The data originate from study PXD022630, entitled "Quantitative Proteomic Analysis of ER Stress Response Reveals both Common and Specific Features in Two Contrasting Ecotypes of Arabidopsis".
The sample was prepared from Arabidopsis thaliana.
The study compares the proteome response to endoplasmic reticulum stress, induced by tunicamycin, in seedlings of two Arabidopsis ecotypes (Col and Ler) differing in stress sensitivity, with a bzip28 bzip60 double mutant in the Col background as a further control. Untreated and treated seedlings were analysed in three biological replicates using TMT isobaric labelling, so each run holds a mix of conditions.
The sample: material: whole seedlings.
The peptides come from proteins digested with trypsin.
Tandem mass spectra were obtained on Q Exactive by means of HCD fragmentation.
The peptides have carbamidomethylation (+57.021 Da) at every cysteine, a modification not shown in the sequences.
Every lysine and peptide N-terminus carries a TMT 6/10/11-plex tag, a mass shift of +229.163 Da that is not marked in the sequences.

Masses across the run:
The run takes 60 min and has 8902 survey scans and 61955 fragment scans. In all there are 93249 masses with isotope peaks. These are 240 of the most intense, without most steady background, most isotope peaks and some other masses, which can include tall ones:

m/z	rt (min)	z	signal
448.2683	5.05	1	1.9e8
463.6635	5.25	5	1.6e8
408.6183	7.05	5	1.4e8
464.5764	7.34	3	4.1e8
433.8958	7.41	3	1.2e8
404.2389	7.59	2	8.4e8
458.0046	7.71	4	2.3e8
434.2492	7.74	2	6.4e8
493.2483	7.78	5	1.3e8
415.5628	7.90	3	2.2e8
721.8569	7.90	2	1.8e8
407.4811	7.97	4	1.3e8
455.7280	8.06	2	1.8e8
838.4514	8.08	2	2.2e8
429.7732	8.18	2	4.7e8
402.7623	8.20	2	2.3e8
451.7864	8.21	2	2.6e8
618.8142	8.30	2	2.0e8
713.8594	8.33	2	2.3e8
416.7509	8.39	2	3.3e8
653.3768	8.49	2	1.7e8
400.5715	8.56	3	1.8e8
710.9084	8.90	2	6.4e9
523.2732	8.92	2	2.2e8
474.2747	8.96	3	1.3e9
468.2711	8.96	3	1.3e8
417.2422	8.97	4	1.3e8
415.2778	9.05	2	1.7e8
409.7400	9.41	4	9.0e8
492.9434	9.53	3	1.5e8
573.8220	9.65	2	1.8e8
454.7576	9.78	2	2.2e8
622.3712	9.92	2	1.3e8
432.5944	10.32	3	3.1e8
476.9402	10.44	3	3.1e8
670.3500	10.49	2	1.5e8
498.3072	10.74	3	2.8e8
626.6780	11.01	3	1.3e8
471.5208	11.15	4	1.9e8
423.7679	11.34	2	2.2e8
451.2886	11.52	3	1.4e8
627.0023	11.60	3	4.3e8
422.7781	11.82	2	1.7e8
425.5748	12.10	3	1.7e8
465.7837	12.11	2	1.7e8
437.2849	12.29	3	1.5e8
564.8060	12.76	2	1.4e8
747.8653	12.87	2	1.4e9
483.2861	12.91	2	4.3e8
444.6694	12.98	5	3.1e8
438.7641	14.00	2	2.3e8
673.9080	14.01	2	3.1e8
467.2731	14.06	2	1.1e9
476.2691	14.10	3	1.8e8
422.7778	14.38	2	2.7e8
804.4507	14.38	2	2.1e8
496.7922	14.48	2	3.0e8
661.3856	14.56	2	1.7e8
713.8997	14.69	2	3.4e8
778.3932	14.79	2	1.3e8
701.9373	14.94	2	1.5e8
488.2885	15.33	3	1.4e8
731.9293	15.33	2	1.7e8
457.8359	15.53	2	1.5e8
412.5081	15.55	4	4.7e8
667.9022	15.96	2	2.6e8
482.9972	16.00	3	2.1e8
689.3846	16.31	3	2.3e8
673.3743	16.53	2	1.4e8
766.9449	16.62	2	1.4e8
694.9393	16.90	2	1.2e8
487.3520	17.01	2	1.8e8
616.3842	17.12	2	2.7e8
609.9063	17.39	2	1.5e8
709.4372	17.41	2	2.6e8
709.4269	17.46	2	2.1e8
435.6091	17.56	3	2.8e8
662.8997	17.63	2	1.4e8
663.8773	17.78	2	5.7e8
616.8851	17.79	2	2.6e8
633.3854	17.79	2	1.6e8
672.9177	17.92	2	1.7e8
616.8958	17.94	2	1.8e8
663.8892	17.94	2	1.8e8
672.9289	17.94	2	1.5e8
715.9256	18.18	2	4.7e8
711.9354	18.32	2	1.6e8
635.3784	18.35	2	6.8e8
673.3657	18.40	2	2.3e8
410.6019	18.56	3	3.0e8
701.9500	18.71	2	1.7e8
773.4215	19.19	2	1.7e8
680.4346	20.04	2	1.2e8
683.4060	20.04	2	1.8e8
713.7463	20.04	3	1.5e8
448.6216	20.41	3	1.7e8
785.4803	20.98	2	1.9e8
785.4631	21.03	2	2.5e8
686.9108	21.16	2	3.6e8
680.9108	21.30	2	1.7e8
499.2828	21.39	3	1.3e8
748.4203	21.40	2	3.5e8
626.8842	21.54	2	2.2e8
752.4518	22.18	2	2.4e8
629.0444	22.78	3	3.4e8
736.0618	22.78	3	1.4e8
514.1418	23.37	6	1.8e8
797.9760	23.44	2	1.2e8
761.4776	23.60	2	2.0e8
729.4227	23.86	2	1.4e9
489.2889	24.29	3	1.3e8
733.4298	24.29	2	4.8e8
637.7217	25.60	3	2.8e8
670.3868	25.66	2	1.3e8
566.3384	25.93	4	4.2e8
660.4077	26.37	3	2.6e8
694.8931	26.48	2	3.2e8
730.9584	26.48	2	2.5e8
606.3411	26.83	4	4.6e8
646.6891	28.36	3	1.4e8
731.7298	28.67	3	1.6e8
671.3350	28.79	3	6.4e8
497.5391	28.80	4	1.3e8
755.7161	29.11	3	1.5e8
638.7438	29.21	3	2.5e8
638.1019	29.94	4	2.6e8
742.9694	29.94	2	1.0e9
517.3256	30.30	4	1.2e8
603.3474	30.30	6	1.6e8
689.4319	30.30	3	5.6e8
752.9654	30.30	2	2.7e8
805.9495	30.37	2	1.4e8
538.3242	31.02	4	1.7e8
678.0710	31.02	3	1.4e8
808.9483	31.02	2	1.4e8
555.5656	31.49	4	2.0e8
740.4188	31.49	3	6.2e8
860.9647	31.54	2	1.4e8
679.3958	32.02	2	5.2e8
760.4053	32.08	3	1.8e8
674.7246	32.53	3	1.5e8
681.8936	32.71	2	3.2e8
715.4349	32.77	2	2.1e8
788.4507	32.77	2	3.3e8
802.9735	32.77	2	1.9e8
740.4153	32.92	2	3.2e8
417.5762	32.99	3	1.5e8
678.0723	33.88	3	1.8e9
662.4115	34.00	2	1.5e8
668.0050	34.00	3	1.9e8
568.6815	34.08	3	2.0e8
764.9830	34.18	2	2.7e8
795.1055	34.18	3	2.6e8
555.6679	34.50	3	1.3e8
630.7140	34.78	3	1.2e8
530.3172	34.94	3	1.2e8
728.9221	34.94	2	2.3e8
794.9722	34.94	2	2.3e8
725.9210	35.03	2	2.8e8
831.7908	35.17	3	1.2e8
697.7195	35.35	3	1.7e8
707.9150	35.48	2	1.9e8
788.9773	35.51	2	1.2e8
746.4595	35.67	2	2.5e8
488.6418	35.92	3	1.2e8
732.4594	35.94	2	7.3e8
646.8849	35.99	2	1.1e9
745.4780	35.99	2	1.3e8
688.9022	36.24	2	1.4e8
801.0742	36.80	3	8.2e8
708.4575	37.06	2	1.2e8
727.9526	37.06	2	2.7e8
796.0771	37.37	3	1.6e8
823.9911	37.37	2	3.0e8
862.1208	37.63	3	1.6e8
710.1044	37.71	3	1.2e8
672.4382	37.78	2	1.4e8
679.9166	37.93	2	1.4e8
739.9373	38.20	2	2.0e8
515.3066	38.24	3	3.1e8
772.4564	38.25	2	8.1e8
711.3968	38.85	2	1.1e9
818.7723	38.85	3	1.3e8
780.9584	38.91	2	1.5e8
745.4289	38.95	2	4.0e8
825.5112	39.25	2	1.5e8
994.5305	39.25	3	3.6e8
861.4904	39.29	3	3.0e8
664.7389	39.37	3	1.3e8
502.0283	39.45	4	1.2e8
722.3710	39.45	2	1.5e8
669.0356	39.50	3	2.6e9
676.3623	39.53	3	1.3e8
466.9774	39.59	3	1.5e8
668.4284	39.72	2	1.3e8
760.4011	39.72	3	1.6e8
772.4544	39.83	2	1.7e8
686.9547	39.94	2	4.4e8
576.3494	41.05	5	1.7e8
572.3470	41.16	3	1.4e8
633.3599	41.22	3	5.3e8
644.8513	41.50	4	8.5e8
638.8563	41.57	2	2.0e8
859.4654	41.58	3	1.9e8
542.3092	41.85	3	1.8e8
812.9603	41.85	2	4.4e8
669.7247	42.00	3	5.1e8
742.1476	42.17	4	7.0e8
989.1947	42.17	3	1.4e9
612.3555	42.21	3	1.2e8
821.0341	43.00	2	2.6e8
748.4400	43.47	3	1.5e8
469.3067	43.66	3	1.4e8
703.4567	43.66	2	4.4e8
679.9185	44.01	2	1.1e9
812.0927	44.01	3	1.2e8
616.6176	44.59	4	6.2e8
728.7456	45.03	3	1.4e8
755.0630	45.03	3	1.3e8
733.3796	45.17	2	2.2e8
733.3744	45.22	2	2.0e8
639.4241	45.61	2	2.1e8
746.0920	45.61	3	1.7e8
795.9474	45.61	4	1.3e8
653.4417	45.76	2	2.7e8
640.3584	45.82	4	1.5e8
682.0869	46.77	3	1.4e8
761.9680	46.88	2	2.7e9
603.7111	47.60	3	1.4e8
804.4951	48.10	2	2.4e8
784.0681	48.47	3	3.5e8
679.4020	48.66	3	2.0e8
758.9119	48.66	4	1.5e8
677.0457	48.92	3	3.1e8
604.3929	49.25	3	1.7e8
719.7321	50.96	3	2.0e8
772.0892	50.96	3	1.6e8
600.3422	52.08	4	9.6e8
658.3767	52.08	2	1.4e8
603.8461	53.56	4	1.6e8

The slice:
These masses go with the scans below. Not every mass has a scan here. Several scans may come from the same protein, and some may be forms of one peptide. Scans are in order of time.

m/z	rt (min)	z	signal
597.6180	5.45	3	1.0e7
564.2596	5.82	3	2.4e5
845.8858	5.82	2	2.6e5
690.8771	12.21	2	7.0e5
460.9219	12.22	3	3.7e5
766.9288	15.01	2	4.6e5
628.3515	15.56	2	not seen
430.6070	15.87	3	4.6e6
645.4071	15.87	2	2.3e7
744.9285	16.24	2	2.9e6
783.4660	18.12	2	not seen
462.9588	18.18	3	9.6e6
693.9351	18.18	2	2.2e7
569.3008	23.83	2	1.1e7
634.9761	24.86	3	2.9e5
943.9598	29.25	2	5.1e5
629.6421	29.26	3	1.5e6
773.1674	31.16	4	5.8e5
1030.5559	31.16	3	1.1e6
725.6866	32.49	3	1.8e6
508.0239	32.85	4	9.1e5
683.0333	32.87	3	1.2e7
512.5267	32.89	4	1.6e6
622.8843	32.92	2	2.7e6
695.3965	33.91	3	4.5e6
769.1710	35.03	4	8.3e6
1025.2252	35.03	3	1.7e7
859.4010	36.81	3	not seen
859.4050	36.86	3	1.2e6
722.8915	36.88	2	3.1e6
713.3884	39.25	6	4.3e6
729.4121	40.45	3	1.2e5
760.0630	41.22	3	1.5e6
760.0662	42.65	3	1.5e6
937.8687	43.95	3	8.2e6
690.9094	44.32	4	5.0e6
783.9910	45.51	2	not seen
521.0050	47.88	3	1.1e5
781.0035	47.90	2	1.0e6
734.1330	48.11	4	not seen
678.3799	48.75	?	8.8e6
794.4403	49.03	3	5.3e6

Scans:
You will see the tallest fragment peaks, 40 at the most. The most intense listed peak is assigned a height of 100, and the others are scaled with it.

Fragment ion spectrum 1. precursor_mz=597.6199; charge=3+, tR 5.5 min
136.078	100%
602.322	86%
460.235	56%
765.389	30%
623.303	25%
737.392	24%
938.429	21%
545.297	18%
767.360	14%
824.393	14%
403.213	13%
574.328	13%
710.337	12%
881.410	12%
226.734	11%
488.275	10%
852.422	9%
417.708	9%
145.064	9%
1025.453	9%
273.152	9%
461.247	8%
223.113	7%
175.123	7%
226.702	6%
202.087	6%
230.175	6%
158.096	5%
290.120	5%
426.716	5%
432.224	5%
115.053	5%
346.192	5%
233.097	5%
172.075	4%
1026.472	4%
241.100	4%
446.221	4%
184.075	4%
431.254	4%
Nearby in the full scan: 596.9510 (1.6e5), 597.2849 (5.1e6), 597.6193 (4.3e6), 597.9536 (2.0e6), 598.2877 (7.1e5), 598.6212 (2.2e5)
Peptide matches:
- SGGGGGYSGGGGSYGGGGGR at M+1 99%
Matched peaks:
175.123 y1
346.192 y4
403.213 y5
460.235 y6
623.303 y7
710.337 y8
767.360 y9
881.410 y11
938.429 y12
1025.453 y13
431.254 b3
488.275 b4
545.297 b5
602.322 b6
765.389 b7
852.422 b8
158.096 y1-17
574.328 a6
737.392 a7
115.053 GG internal
145.064 SG internal
172.075 GGG internal
184.075 SGG-18 internal
202.087 SGG internal
136.078 immonium Y
230.175 cleaved tag
1026.472 y13 isotope

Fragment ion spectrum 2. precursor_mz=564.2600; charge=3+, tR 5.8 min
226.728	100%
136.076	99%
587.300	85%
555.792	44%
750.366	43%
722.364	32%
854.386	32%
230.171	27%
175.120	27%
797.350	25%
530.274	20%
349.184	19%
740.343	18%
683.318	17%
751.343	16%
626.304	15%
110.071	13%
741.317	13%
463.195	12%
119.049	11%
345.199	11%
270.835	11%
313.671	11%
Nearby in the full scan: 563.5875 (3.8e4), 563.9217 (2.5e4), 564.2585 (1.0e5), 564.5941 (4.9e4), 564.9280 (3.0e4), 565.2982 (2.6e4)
Peptide matches:
- EGGGGYSGGGGGGYSSR 90%
Matched peaks:
175.120 y1
349.184 y3
626.304 y6
683.318 y7
740.343 y8
797.350 y9
854.386 y10
530.274 b4
587.300 b5
750.366 b6
722.364 a6
136.076 immonium Y
230.171 cleaved tag

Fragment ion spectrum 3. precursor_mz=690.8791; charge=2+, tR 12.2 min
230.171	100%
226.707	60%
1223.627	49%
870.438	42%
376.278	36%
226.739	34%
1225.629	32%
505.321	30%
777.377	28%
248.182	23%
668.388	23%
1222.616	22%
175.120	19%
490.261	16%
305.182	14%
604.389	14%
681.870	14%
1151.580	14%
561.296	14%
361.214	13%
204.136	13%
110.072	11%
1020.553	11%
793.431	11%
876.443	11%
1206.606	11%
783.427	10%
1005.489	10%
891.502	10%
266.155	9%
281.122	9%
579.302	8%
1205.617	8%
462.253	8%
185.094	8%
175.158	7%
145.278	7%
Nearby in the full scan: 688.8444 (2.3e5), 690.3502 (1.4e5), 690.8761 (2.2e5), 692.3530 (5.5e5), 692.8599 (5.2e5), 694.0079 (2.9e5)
Peptide matches:
- MEASEVEK 99%
Matched peaks:
376.278 y1
505.321 y2
604.389 y3
891.502 y6
1020.553 y7
361.214 b1
490.261 b2
561.296 b3
777.377 b5
876.443 b6
1005.489 b7
462.253 a2
681.870 p-18^2
230.171 cleaved tag

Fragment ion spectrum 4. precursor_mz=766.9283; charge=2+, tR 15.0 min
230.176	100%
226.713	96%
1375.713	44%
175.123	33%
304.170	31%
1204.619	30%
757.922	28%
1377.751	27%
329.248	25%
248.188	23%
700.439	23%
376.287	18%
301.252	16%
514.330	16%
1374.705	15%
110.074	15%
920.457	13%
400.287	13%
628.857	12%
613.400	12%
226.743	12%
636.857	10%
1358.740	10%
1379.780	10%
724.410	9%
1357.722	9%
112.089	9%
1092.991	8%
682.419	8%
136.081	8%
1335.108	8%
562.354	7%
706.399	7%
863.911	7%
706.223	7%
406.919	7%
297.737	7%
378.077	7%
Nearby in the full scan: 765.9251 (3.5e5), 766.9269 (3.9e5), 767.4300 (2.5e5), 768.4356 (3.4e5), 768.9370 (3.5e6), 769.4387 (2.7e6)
Peptide matches:
- VANVSIGETEER 99%
Matched peaks:
175.123 y1
304.170 y2
920.457 y8
1204.619 y11
329.248 b1
400.287 b2
514.330 b3
613.400 b4
700.439 b5
1358.740 b11
301.252 a1
757.922 p-18^2
112.089 immonium R-17
230.176 cleaved tag

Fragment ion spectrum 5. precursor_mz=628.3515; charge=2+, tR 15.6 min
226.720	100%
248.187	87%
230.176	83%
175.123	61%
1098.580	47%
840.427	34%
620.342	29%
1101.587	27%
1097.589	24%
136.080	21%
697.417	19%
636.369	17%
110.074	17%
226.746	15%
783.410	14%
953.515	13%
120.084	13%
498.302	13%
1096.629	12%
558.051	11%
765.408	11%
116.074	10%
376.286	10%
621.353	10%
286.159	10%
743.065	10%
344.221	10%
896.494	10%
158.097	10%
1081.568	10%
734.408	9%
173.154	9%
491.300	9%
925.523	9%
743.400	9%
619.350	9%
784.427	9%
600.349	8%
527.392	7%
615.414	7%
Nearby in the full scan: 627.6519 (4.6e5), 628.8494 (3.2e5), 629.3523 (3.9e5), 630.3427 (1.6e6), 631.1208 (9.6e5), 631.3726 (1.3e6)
Peptide matches:
- NFEYGIQR 99%
Matched peaks:
175.123 y1
636.369 y5
765.408 y6
344.221 b1
491.300 b2
620.342 b3
783.410 b4
840.427 b5
953.515 b6
1081.568 b7
158.097 y1-17
286.159 y2-17
925.523 a6
619.350 p-18^2
120.084 immonium F
136.080 immonium Y
230.176 cleaved tag
621.353 b3 isotope
784.427 b4 isotope

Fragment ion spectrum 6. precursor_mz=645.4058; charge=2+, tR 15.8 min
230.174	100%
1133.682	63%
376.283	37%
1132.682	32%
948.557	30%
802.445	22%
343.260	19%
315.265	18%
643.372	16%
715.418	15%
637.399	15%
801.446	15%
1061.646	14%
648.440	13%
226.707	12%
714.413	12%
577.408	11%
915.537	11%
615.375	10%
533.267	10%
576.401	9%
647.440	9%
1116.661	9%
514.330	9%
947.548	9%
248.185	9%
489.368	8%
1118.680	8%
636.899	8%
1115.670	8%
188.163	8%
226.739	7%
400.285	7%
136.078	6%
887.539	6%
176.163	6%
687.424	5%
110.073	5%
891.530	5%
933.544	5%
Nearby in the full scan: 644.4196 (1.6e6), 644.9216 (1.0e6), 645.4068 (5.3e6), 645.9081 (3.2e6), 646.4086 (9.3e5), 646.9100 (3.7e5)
Peptide matches:
- LGNEASIK 99%
Matched peaks:
376.283 y1
489.368 y2
576.401 y3
647.440 y4
947.548 y7
343.260 b1
400.285 b2
514.330 b3
643.372 b4
714.413 b5
801.446 b6
315.265 a1
615.375 a4
636.899 p-17^2
230.174 cleaved tag

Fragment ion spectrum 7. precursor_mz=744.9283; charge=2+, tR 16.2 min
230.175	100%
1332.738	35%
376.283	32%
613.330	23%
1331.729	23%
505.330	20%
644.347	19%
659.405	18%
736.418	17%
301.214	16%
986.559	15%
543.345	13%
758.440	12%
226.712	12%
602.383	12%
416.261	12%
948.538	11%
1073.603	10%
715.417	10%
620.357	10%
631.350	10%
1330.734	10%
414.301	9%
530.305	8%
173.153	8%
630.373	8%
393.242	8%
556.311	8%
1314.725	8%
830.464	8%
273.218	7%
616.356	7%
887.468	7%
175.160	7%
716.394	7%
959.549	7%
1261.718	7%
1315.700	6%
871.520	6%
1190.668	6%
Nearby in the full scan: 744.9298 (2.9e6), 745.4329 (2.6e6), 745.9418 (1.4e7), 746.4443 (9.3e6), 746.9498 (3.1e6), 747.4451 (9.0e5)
Peptide matches:
- WNNVSGPEK 99%
Matched peaks:
376.283 y1
505.330 y2
602.383 y3
659.405 y4
959.549 y7
1073.603 y8
416.261 b1
530.305 b2
644.347 b3
830.464 b5
887.468 b6
616.356 a3
736.418 p-17^2
230.175 cleaved tag

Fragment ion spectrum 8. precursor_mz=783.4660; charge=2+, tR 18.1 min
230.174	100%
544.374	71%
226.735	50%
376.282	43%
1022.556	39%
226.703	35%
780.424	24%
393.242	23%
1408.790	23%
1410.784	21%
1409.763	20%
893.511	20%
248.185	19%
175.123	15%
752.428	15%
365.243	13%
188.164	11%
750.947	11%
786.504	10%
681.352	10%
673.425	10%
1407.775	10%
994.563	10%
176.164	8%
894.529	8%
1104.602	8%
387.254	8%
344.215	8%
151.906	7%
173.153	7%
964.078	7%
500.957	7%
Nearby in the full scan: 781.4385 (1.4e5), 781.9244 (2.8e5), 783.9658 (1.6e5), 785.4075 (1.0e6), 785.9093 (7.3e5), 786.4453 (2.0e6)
Peptide matches:
- YSSGGVLEPAK 99%
Matched peaks:
376.282 y1
544.374 y3
673.425 y4
786.504 y5
393.242 b1
681.352 b5
780.424 b6
893.511 b7
1022.556 b8
365.243 a1
752.428 a6
994.563 a8
230.174 cleaved tag
894.529 b7 isotope

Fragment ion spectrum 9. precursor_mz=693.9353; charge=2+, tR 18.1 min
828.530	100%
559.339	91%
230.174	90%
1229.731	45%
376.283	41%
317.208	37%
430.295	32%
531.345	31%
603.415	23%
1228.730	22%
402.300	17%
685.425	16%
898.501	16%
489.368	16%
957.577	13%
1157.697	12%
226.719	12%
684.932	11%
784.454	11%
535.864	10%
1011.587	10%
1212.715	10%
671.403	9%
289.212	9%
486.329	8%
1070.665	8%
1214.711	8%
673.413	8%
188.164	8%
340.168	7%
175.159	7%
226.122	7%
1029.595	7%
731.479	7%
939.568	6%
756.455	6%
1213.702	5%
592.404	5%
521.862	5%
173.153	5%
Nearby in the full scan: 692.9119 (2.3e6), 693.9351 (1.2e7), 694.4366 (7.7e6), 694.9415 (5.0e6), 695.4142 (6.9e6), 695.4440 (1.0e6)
Peptide matches:
- SLEPQNLK 99%
Matched peaks:
376.283 y1
489.368 y2
603.415 y3
731.479 y4
828.530 y5
957.577 y6
1070.665 y7
317.208 b1
430.295 b2
559.339 b3
784.454 b5
898.501 b6
1011.587 b7
939.568 y6-18
289.212 a1
402.300 a2
531.345 a3
756.455 a5
684.932 p-18^2
685.425 p-17^2
226.122 PQ internal
340.168 PQN internal
230.174 cleaved tag

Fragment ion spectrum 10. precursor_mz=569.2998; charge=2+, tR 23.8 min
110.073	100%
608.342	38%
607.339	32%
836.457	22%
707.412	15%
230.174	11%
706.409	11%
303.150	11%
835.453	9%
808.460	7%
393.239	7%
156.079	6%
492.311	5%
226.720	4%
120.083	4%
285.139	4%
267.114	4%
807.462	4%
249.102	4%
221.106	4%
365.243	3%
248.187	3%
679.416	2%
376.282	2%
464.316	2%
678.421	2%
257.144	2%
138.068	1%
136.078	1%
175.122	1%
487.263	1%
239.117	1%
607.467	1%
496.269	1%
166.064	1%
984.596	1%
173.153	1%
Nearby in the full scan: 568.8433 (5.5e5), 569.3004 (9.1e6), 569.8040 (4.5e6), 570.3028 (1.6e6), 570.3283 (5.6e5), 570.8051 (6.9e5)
Peptide matches:
- YVDVEHF 99%
Matched peaks:
303.150 y2
393.239 b1
492.311 b2
607.339 b3
706.409 b4
835.453 b5
285.139 y2-18
365.243 a1
464.316 a2
678.421 a4
807.462 a5
239.117 EH-28 internal
249.102 EH-18 internal
267.114 EH internal
110.073 immonium H
120.083 immonium F
136.078 immonium Y
230.174 cleaved tag

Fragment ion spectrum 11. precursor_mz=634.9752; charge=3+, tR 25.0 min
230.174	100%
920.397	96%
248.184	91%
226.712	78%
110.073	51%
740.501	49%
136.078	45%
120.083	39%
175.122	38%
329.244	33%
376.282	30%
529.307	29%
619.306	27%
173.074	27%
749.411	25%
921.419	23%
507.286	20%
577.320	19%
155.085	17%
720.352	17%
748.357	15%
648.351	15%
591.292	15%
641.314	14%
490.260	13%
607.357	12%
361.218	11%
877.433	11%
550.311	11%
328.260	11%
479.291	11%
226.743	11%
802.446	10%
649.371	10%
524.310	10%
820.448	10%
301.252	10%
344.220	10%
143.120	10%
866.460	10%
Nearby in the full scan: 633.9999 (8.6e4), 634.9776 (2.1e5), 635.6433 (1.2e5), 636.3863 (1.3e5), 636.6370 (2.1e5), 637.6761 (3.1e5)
Peptide matches:
- MEEEGDVATAFTM(+15.99)AR 99%
Matched peaks:
175.122 y1
641.314 y5
361.218 b1
490.260 b2
619.306 b3
748.357 b4
920.397 b6
577.320 y5-64
648.351 y6-64
749.411 y7-64
820.448 y8-64
720.352 a4
120.083 immonium F
230.174 cleaved tag

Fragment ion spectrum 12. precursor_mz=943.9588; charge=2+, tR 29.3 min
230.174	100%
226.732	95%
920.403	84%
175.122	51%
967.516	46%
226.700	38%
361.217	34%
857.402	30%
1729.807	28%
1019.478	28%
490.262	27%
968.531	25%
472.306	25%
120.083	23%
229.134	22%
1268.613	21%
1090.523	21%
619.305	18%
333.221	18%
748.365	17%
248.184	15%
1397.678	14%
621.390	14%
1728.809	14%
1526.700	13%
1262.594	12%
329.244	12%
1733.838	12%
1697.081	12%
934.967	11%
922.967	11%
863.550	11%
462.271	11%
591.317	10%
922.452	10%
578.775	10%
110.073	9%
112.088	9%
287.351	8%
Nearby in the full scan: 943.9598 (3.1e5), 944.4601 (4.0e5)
Compared with scan 11, this peptide measures about 16.00 Da lighter. Recurring here: that scan's b1, b2, b3, b4, b6 and y1.
Peptide matches:
- MEEEGDVATAFTMAR 99%
Matched peaks:
175.122 y1
967.516 y9
1268.613 y12
1397.678 y13
1526.700 y14
361.217 b1
490.262 b2
619.305 b3
748.365 b4
920.403 b6
1019.478 b7
1090.523 b8
1262.594 b10
229.134 y2-17
333.221 a1
462.271 a2
591.317 a3
934.967 p-18^2
112.088 immonium R-17
120.083 immonium F
230.174 cleaved tag
968.531 y9 isotope

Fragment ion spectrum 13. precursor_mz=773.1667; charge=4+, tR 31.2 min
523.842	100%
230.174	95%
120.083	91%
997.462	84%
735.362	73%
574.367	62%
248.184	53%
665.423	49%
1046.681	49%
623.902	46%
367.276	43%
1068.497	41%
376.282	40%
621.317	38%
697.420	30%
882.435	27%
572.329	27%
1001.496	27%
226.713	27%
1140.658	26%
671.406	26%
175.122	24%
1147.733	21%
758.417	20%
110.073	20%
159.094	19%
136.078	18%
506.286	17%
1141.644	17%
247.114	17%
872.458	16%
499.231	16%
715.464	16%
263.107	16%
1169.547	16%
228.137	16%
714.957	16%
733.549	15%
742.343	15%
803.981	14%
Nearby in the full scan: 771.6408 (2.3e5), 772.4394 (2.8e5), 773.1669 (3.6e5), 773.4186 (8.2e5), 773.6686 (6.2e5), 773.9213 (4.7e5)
Peptide matches:
- FEDNFDATSNLNVM(+15.99)VTPTDKK 99%
Matched peaks:
376.282 y1
733.549 y2
367.276 y2^2
1046.681 y5
523.842 y5^2
1147.733 y6
574.367 y6^2
623.902 y7^2
697.420 y8^2
803.981 y10^2
506.286 b2
621.317 b3
735.362 b4
882.435 b5
997.462 b6
1068.497 b7
1169.547 b8
665.423 y8-64^2
228.137 NL internal
247.114 VM(+15.99) internal
263.107 FD internal
671.406 PTDK internal
120.083 immonium F
230.174 cleaved tag

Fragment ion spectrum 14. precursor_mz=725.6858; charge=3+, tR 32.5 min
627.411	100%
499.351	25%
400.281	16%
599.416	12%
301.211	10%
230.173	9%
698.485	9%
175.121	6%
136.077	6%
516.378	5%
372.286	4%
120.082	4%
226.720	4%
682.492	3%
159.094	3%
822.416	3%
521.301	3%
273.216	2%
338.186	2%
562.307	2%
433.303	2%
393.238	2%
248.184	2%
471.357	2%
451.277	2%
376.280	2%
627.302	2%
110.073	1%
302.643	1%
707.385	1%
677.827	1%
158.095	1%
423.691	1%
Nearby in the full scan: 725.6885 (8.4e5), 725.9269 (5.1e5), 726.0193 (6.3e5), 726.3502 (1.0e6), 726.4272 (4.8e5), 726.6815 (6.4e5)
Peptide matches:
- AYGSSSDSSADSSTPPNGTR at M+2 55%
- AYGSSSDSSADSSTPPN(+0.98)GTR at M+1 5%
The 1 Da shift has two readings: isotope or deamidation.
Matched peaks (top candidate):
175.121 y1
301.211 b1
521.301 b3
158.095 y1-17
273.216 a1
136.077 immonium Y
230.173 cleaved tag

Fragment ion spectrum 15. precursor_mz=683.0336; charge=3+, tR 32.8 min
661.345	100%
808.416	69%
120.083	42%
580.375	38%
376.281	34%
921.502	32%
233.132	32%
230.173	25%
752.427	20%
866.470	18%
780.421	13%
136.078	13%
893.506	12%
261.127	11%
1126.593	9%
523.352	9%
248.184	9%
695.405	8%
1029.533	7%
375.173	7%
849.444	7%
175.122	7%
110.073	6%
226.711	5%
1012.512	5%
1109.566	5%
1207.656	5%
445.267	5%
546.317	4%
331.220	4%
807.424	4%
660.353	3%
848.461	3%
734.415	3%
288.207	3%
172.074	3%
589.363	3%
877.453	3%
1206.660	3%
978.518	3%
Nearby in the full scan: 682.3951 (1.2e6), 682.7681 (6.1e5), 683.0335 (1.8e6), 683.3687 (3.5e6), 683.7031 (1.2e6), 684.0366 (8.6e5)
Peptide matches:
- TNTDFLPYNGDGFK 99%
Matched peaks:
376.281 y1
523.352 y2
580.375 y3
695.405 y4
752.427 y5
866.470 y6
1029.533 y7
1126.593 y8
331.220 b1
445.267 b2
546.317 b3
661.345 b4
808.416 b5
921.502 b6
734.415 y5-18
848.461 y6-18
849.444 y6-17
1012.512 y7-17
1109.566 y8-17
780.421 a5
893.506 a6
172.074 NG internal
233.132 PY-28 internal
261.127 PY internal
375.173 PYN internal
120.083 immonium F
136.078 immonium Y
230.173 cleaved tag

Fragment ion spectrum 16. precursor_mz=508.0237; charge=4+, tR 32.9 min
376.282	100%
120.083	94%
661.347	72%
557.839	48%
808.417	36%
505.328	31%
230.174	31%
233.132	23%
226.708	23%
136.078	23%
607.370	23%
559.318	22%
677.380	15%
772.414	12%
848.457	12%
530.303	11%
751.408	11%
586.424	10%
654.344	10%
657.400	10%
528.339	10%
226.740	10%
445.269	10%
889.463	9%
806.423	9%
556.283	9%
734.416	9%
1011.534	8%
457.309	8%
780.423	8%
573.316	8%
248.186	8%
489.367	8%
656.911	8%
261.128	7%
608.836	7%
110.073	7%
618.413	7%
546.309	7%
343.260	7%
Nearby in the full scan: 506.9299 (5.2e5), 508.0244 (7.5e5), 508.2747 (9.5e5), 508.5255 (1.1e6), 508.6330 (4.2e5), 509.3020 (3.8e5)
Against scan 15, this peptide measures about 18.01 Da lighter. Recurring here: that scan's b2, b4, b5 and y1. Shifted by that mass: that scan's y5 to 734.416, y6 to 848.457, y7 to 1011.534.
Peptide matches:
- TNTDFLPYNGD(-18.01)GFK 75%
Matched peaks:
376.282 y1
734.416 y5
848.457 y6
1011.534 y7
445.269 b2
661.347 b4
808.417 b5
780.423 a5
233.132 PY-28 internal
261.128 PY internal
120.083 immonium F
136.078 immonium Y
230.174 cleaved tag

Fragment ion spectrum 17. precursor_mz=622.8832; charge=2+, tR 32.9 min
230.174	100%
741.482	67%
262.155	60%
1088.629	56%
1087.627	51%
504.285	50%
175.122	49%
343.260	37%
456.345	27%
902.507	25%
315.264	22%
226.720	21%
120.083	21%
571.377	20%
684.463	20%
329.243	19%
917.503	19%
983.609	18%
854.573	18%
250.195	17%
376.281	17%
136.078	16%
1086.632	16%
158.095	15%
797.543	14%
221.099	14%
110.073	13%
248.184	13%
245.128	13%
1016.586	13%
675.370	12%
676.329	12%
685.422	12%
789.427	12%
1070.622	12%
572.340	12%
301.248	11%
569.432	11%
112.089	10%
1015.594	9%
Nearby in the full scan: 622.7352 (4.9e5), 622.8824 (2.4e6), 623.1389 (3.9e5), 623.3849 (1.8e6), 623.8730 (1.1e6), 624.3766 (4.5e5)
Peptide matches:
- LLLGDLESR 99%
Matched peaks:
175.122 y1
262.155 y2
504.285 y4
789.427 y7
902.507 y8
343.260 b1
456.345 b2
569.432 b3
741.482 b5
854.573 b6
983.609 b7
158.095 y1-17
245.128 y2-17
315.264 a1
112.089 immonium R-17
230.174 cleaved tag
Looks chimeric with: VLELLCNR (2+), giving b3 571.377, y5 675.370, b4 684.463, b5 797.543, y7 917.503

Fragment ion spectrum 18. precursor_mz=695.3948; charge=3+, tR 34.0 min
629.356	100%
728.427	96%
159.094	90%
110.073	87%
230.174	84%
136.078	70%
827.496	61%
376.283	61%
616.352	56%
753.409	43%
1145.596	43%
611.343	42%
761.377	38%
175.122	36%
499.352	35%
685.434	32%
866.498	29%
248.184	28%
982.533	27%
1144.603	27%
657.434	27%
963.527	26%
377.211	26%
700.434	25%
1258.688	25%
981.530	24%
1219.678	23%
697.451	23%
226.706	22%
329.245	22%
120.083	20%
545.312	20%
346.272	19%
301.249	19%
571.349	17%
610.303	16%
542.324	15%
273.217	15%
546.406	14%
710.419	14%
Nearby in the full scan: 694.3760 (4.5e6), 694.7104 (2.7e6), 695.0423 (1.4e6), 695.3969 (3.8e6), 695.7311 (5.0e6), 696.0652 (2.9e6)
Peptide matches:
- GGPTSVVIYDIHALQER 99%
Matched peaks:
175.122 y1
545.312 y4
616.352 y5
753.409 y6
377.211 y6^2
866.498 y7
981.530 y8
1144.603 y9
542.324 b4
629.356 b5
728.427 b6
827.496 b7
963.527 y8-18
611.343 b5-18
710.419 b6-18
700.434 a6
110.073 immonium H
136.078 immonium Y
230.174 cleaved tag
982.533 y8 isotope

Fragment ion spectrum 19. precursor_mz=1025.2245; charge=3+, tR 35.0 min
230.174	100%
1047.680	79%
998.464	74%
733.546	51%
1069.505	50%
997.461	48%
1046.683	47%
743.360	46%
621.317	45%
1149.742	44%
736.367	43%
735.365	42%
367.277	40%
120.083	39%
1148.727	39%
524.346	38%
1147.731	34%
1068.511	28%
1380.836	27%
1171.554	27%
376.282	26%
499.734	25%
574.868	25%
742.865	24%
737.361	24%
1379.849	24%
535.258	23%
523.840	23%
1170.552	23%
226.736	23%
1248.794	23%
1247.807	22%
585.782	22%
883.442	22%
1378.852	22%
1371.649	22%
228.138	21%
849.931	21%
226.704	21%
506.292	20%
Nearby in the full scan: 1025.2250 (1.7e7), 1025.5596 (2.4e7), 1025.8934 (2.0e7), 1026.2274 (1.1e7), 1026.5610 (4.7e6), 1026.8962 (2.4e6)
Against scan 13, the neutral mass is about 15.99 Da lighter. The peaks in common include that scan's b6, b7, y1, y2, y2^2, y5, y5^2 and y6.
Peptide matches:
- FEDNFDATSNLNVMVTPTDKK 90%
Matched peaks:
376.282 y1
733.546 y2
367.277 y2^2
1046.683 y5
523.840 y5^2
1147.731 y6
506.292 b2
621.317 b3
735.365 b4
997.461 b6
1068.511 b7
120.083 immonium F
230.174 cleaved tag
1148.727 y6 isotope
1149.742 y6 2nd isotope

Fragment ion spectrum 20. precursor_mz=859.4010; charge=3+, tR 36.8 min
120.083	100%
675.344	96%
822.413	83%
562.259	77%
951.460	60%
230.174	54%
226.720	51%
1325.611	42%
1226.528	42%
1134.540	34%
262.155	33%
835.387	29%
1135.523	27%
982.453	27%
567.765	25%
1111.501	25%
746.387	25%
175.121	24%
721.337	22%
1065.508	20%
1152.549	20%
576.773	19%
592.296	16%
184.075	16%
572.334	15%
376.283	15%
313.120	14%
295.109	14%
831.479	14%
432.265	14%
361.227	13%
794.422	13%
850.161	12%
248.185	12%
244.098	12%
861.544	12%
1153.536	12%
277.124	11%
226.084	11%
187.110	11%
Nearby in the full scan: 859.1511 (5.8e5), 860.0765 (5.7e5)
Peptide matches:
- CGDLFENSVVDEFNECAVSR 99%
Matched peaks:
175.121 y1
262.155 y2
361.227 y3
432.265 y4
592.296 y5
721.337 y6
835.387 y7
982.453 y8
1111.501 y9
1226.528 y10
1325.611 y11
562.259 b3
675.344 b4
822.413 b5
951.460 b6
1065.508 b7
1152.549 b8
1134.540 b8-18
1135.523 b8-17
794.422 a5
187.110 SV internal
226.084 EN-18 internal
244.098 EN internal
277.124 FE internal
120.083 immonium F
230.174 cleaved tag
1153.536 b8 isotope

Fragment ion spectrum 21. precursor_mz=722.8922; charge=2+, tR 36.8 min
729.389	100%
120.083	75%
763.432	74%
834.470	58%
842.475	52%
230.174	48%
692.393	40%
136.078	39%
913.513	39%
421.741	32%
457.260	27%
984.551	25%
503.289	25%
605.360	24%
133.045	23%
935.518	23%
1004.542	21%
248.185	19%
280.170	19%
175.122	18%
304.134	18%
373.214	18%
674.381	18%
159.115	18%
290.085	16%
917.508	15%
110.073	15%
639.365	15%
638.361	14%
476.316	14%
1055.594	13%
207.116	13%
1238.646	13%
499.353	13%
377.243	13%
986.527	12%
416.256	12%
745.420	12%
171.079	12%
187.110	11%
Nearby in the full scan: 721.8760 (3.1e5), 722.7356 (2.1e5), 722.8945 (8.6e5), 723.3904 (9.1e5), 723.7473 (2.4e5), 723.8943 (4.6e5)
Peptide matches:
- FVESAATSFSVA 99%
Matched peaks:
377.243 b1
476.316 b2
605.360 b3
692.393 b4
763.432 b5
834.470 b6
935.518 b7
674.381 b4-18
745.420 b5-18
917.508 b7-18
1004.542 b8-18
1238.646 b10-18
120.083 immonium F
230.174 cleaved tag

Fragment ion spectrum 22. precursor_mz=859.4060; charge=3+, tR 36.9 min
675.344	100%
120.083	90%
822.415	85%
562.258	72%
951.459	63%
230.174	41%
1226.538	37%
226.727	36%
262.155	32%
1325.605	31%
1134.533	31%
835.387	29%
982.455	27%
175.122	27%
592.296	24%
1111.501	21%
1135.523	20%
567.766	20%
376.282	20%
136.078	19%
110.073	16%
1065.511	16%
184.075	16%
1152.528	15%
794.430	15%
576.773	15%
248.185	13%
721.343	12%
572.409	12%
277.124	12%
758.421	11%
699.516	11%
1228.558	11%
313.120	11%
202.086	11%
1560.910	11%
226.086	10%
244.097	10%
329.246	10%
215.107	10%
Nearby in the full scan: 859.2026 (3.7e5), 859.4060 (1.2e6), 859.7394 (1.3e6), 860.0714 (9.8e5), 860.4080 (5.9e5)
Same precursor as scan 20 and at about the same time. The peaks in common include that scan's y2, y5, y6, y7, y8, y9, y10 and y11.
Peptide matches:
- CGDLFENSVVDEFNECAVSR 99%
Matched peaks:
175.122 y1
262.155 y2
592.296 y5
721.343 y6
835.387 y7
982.455 y8
1111.501 y9
1226.538 y10
1325.605 y11
562.258 b3
675.344 b4
822.415 b5
951.459 b6
1065.511 b7
1152.528 b8
1134.533 b8-18
794.430 a5
184.075 NS-18 internal
202.086 NS internal
215.107 VD internal
226.086 EN-18 internal
244.097 EN internal
277.124 FE internal
120.083 immonium F
230.174 cleaved tag
1135.523 b8-18 isotope

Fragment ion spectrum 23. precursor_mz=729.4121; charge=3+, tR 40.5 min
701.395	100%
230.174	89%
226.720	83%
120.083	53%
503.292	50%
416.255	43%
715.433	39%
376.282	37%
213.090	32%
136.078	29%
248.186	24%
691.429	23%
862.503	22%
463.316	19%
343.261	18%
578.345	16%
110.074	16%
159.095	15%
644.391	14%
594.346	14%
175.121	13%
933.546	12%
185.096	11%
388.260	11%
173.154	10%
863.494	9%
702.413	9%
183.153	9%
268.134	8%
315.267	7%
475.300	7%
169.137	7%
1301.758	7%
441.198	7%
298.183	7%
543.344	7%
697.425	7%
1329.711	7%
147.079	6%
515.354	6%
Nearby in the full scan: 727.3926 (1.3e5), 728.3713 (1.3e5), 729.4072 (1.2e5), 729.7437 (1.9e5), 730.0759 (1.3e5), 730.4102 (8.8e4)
Peptide matches:
- ALETAFAQYGDVIDSK 95%
Matched peaks:
376.282 y1
463.316 y2
578.345 y3
691.429 y4
543.344 b3
644.391 b4
715.433 b5
862.503 b6
933.546 b7
697.425 b5-18
515.354 a3
120.083 immonium F
136.078 immonium Y
230.174 cleaved tag
863.494 b6 isotope

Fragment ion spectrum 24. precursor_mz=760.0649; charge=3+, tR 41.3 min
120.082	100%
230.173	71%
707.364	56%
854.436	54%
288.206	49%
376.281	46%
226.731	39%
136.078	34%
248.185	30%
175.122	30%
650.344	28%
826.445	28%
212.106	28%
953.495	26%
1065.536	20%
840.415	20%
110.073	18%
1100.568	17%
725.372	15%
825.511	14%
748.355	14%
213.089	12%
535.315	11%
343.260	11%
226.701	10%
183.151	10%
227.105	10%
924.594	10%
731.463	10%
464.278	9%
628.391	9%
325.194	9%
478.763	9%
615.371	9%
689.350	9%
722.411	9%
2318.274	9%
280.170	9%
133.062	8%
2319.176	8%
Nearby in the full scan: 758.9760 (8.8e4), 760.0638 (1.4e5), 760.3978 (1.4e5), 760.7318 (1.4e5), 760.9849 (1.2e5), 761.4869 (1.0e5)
Peptide matches:
- SFADGFPNLFIN(+0.98)NAHDIR 95%
Matched peaks:
175.122 y1
288.206 y2
725.372 y6
840.415 y7
953.495 y8
1100.568 y9
464.278 b2
535.315 b3
650.344 b4
707.364 b5
854.436 b6
1065.536 b8
689.350 b5-18
826.445 a6
212.106 PN internal
325.194 PNL internal
110.073 immonium H
120.082 immonium F
230.173 cleaved tag

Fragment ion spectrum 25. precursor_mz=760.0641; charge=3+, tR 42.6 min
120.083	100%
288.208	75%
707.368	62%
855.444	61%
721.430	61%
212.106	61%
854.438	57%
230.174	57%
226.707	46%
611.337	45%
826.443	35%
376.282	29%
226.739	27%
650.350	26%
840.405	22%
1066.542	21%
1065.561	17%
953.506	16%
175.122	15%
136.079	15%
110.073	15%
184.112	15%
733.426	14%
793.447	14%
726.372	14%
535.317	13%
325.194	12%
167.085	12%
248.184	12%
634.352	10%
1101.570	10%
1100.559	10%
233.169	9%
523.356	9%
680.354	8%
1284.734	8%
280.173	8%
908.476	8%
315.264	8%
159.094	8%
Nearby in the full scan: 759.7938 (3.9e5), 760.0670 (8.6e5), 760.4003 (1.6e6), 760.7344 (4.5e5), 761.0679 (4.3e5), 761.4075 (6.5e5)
Same precursor as scan 24. A modification may sit on another residue here, which would move the fragments between the two sites. Recurring here: scan 24's b4, b5, b6, y1, y2, y7, y8 and y9.
Peptide matches:
- SFADGFPNLFINN(+0.98)AHDIR 98%
Matched peaks:
175.122 y1
288.208 y2
611.337 y5
726.372 y6
840.405 y7
953.506 y8
1100.559 y9
535.317 b3
650.350 b4
707.368 b5
854.438 b6
1065.561 b8
826.443 a6
184.112 PN-28 internal
212.106 PN internal
325.194 PNL internal
110.073 immonium H
120.083 immonium F
230.174 cleaved tag
855.444 b6 isotope
1101.570 y9 isotope

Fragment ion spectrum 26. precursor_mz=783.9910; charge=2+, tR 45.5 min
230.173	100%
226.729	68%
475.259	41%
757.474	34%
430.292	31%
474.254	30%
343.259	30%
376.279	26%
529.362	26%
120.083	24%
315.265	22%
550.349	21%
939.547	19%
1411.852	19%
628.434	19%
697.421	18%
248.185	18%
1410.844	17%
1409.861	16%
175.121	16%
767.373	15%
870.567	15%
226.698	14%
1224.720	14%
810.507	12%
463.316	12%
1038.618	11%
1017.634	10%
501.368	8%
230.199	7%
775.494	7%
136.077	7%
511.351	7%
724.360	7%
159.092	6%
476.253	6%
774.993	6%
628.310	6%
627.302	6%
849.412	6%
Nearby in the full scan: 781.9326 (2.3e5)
Peptide matches:
- LSVVELFSSK 99%
Matched peaks:
376.279 y1
463.316 y2
550.349 y3
697.421 y4
810.507 y5
939.547 y6
1038.618 y7
1224.720 y9
343.259 b1
430.292 b2
529.362 b3
628.434 b4
757.474 b5
870.567 b6
1017.634 b7
511.351 b3-18
315.265 a1
501.368 a3
774.993 p-18^2
120.083 immonium F
230.173 cleaved tag
775.494 p-18^2 isotope

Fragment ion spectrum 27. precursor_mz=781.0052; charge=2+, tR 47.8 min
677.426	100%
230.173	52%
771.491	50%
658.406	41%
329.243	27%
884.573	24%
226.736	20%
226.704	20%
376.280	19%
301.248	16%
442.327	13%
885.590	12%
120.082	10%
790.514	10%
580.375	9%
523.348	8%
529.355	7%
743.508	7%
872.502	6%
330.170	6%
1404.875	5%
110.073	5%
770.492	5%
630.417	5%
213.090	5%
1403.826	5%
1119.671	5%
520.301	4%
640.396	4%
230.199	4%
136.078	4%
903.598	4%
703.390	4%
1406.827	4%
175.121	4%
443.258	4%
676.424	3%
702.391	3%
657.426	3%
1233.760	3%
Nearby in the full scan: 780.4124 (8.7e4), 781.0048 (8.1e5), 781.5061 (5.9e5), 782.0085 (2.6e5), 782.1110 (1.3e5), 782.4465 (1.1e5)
Peptide matches:
- VLSELIPGFK 99%
Matched peaks:
376.280 y1
523.348 y2
580.375 y3
677.426 y4
790.514 y5
903.598 y6
1119.671 y8
329.243 b1
442.327 b2
529.355 b3
658.406 b4
771.491 b5
884.573 b6
640.396 b4-18
301.248 a1
630.417 a4
330.170 LSE internal
443.258 LSEL internal
120.082 immonium F
230.173 cleaved tag
885.590 b6 isotope

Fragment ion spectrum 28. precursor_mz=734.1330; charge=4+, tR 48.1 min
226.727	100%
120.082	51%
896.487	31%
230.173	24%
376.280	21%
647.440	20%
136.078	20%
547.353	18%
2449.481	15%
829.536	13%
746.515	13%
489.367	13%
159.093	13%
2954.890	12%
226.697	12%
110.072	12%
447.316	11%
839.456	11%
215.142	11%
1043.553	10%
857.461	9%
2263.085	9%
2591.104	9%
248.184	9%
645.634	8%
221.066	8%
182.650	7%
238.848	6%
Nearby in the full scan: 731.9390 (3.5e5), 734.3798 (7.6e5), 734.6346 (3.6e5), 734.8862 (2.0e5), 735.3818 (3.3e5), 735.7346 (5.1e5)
Peptide matches:
- AFVYEGFLTELECDHM(+15.99)VSLAK 90%
Matched peaks:
376.280 y1
447.316 y2
647.440 y4
746.515 y5
547.353 b3
839.456 b5
896.487 b6
1043.553 b7
829.536 y6-64
215.142 LT internal
110.072 immonium H
120.082 immonium F
136.078 immonium Y
230.173 cleaved tag

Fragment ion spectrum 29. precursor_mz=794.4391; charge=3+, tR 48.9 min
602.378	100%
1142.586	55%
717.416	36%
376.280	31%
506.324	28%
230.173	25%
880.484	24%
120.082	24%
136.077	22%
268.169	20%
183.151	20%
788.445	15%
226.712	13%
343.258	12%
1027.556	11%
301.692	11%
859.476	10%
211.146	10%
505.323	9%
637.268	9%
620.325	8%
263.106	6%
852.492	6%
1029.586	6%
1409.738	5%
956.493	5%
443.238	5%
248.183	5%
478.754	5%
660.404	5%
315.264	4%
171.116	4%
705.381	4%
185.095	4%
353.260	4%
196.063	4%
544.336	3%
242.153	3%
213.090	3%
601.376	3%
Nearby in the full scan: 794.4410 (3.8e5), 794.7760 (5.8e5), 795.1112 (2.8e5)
Peptide matches:
- IYPGGYFDPLGLAADPEK 99%
Matched peaks:
376.280 y1
505.323 y2
602.378 y3
301.692 y3^2
788.445 y5
859.476 y6
1029.586 y8
343.258 b1
506.324 b2
660.404 b4
717.416 b5
880.484 b6
1027.556 b7
1142.586 b8
1409.738 b11
315.264 a1
852.492 a6
171.116 LG internal
183.151 PL-28 internal
185.095 DP-28 internal
211.146 PL internal
213.090 DP internal
242.153 GLA internal
263.106 FD internal
268.169 PLG internal
637.268 PGGYFD internal
120.082 immonium F
136.077 immonium Y
230.173 cleaved tag

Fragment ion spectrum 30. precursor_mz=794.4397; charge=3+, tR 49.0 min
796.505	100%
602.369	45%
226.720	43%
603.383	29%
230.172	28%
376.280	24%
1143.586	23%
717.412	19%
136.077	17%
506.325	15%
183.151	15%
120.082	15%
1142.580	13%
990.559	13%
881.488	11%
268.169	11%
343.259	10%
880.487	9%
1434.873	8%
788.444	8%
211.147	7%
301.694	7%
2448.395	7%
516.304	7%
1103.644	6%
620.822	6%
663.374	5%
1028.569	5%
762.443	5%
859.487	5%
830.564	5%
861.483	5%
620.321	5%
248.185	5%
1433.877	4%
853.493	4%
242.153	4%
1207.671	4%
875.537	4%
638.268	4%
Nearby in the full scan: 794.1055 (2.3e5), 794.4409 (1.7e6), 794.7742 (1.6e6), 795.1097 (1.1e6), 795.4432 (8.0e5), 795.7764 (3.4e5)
Same precursor as scan 29 and at about the same time. Shared peaks include scan 29's b5, b6, b8, y1, y3, y3^2, y5 and y6.
Peptide matches:
- IYPGGYFDPLGLAADPEK 99%
Matched peaks:
376.280 y1
602.369 y3
301.694 y3^2
788.444 y5
859.487 y6
343.259 b1
506.325 b2
603.383 b3
717.412 b5
880.487 b6
1142.580 b8
242.153 GLA internal
268.169 PLG internal
120.082 immonium F
136.077 immonium Y
230.172 cleaved tag

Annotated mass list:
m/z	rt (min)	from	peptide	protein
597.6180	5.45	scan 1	SGGGGGYSGGGGSYGGGGGR at M+1	GRP7 (A0A178VQY8)
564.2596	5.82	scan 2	EGGGGYSGGGGGGYSSR	GRP7 (A0A178VQY8)
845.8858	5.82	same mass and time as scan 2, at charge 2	EGGGGYSGGGGGGYSSR	GRP7 (A0A178VQY8)
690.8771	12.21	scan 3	MEASEVEK	VDE1
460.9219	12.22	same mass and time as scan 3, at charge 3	MEASEVEK	VDE1
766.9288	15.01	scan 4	VANVSIGETEER	Chlorophyll a-b binding protein, chloroplastic (A0A7G2EG64)
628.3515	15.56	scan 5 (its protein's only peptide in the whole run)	NFEYGIQR	ycf2-A (rests on one peptide)
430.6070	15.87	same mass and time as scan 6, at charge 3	LGNEASIK	At5g11420 (or a close relative)
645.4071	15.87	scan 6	LGNEASIK	At5g11420 (or a close relative)
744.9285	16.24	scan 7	WNNVSGPEK	F24D7.19
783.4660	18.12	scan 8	YSSGGVLEPAK	SEC3A (or a close relative)
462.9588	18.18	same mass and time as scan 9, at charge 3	SLEPQNLK	F24D7.19
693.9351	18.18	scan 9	SLEPQNLK	F24D7.19
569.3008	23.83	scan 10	YVDVEHF	At5g11420 (or a close relative)
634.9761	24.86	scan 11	MEEEGDVATAFTM(+15.99)AR	PRS4
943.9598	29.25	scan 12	MEEEGDVATAFTMAR	PRS4
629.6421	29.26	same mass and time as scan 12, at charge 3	MEEEGDVATAFTMAR	PRS4
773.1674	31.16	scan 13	FEDNFDATSNLNVM(+15.99)VTPTDKK	PSBP1
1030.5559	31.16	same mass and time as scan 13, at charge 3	FEDNFDATSNLNVM(+15.99)VTPTDKK	PSBP1
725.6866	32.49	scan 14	AYGSSSDSSADSSTPPNGTR at M+2 (uncertain)	F24D7.19, if the peptide is right
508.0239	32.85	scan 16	TNTDFLPYNGD(-18.01)GFK (uncertain)	PSBP1, if the peptide is right
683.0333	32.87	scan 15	TNTDFLPYNGDGFK	PSBP1
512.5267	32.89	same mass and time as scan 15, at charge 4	TNTDFLPYNGDGFK	PSBP1
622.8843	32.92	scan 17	LLLGDLESR	SEC3A (or a close relative)
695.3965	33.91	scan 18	GGPTSVVIYDIHALQER	PRS4
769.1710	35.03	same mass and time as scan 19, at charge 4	FEDNFDATSNLNVMVTPTDKK	PSBP1
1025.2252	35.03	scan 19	FEDNFDATSNLNVMVTPTDKK	PSBP1
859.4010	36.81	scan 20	CGDLFENSVVDEFNECAVSR	VDE1
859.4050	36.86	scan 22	CGDLFENSVVDEFNECAVSR	VDE1
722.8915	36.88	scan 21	FVESAATSFSVA	PSBP1
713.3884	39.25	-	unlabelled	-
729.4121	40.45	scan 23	ALETAFAQYGDVIDSK	GRP7 (A0A178VQY8)
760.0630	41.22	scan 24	SFADGFPNLFIN(+0.98)NAHDIR	PRS4
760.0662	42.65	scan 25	SFADGFPNLFINN(+0.98)AHDIR	PRS4
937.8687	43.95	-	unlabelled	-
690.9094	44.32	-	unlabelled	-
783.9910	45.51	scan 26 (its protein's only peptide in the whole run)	LSVVELFSSK	CYP71B28 (rests on one peptide)
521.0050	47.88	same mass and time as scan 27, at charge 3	VLSELIPGFK	Uncharacterized protein (Q9LHM0)
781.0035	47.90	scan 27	VLSELIPGFK	Uncharacterized protein (Q9LHM0)
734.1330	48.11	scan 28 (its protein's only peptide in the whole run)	AFVYEGFLTELECDHM(+15.99)VSLAK	P4H4 (rests on one peptide)
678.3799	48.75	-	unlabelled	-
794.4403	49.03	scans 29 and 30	IYPGGYFDPLGLAADPEK	Chlorophyll a-b binding protein, chloroplastic (A0A7G2EG64)

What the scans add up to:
- Scans 1, 2 and 23: 3 peptides of GRP7 (AXX17_At2g17220, A0A178VQY8). These scans cover residues 23-38, 105-124 and 126-142 of its 177 residues.
- Scans 3, 20 and 22: 2 peptides of Violaxanthin de-epoxidase, chloroplastic (VDE1, Q39249). These scans cover residues 163-182 and 443-450 of its 462 residues.
- Scans 4, 29 and 30: 2 peptides of Chlorophyll a-b binding protein, chloroplastic (AT9943_LOCUS9009, A0A7G2EG64). These scans cover residues 217-234 and 314-325 of its 397 residues.
- Scans 6 and 10: 2 peptides of BIIDXI-like protein At5g11420 (At5g11420, Q9LYE7). These scans cover residues 87-94 and 240-246 of its 366 residues. Each could also come from a close relative.
- Scans 7 and 9: 2 peptides of At1g63610 (F24D7.19, Q9CAC8). These scans cover residues 203-211 and 249-256 of its 340 residues. Scan 14 may belong here too.
- Scans 8 and 17: 2 peptides of Exocyst complex component SEC3A (SEC3A, Q9SX85). These scans cover residues 75-85 and 638-646 of its 887 residues. Each could also come from a close relative.
- Scans 11, 12, 18, 24 and 25: 3 peptides of Ribose-phosphate pyrophosphokinase 4 (PRS4, Q680A5). These scans cover residues 59-76, 125-139 and 149-165 of its 337 residues.
- Scans 13, 15, 19 and 21: 3 peptides of Oxygen-evolving enhancer protein 2-1, chloroplastic (PSBP1, Q42029). These scans cover residues 91-104, 126-146 and 252-263 of its 263 residues. Scan 16 may belong here too.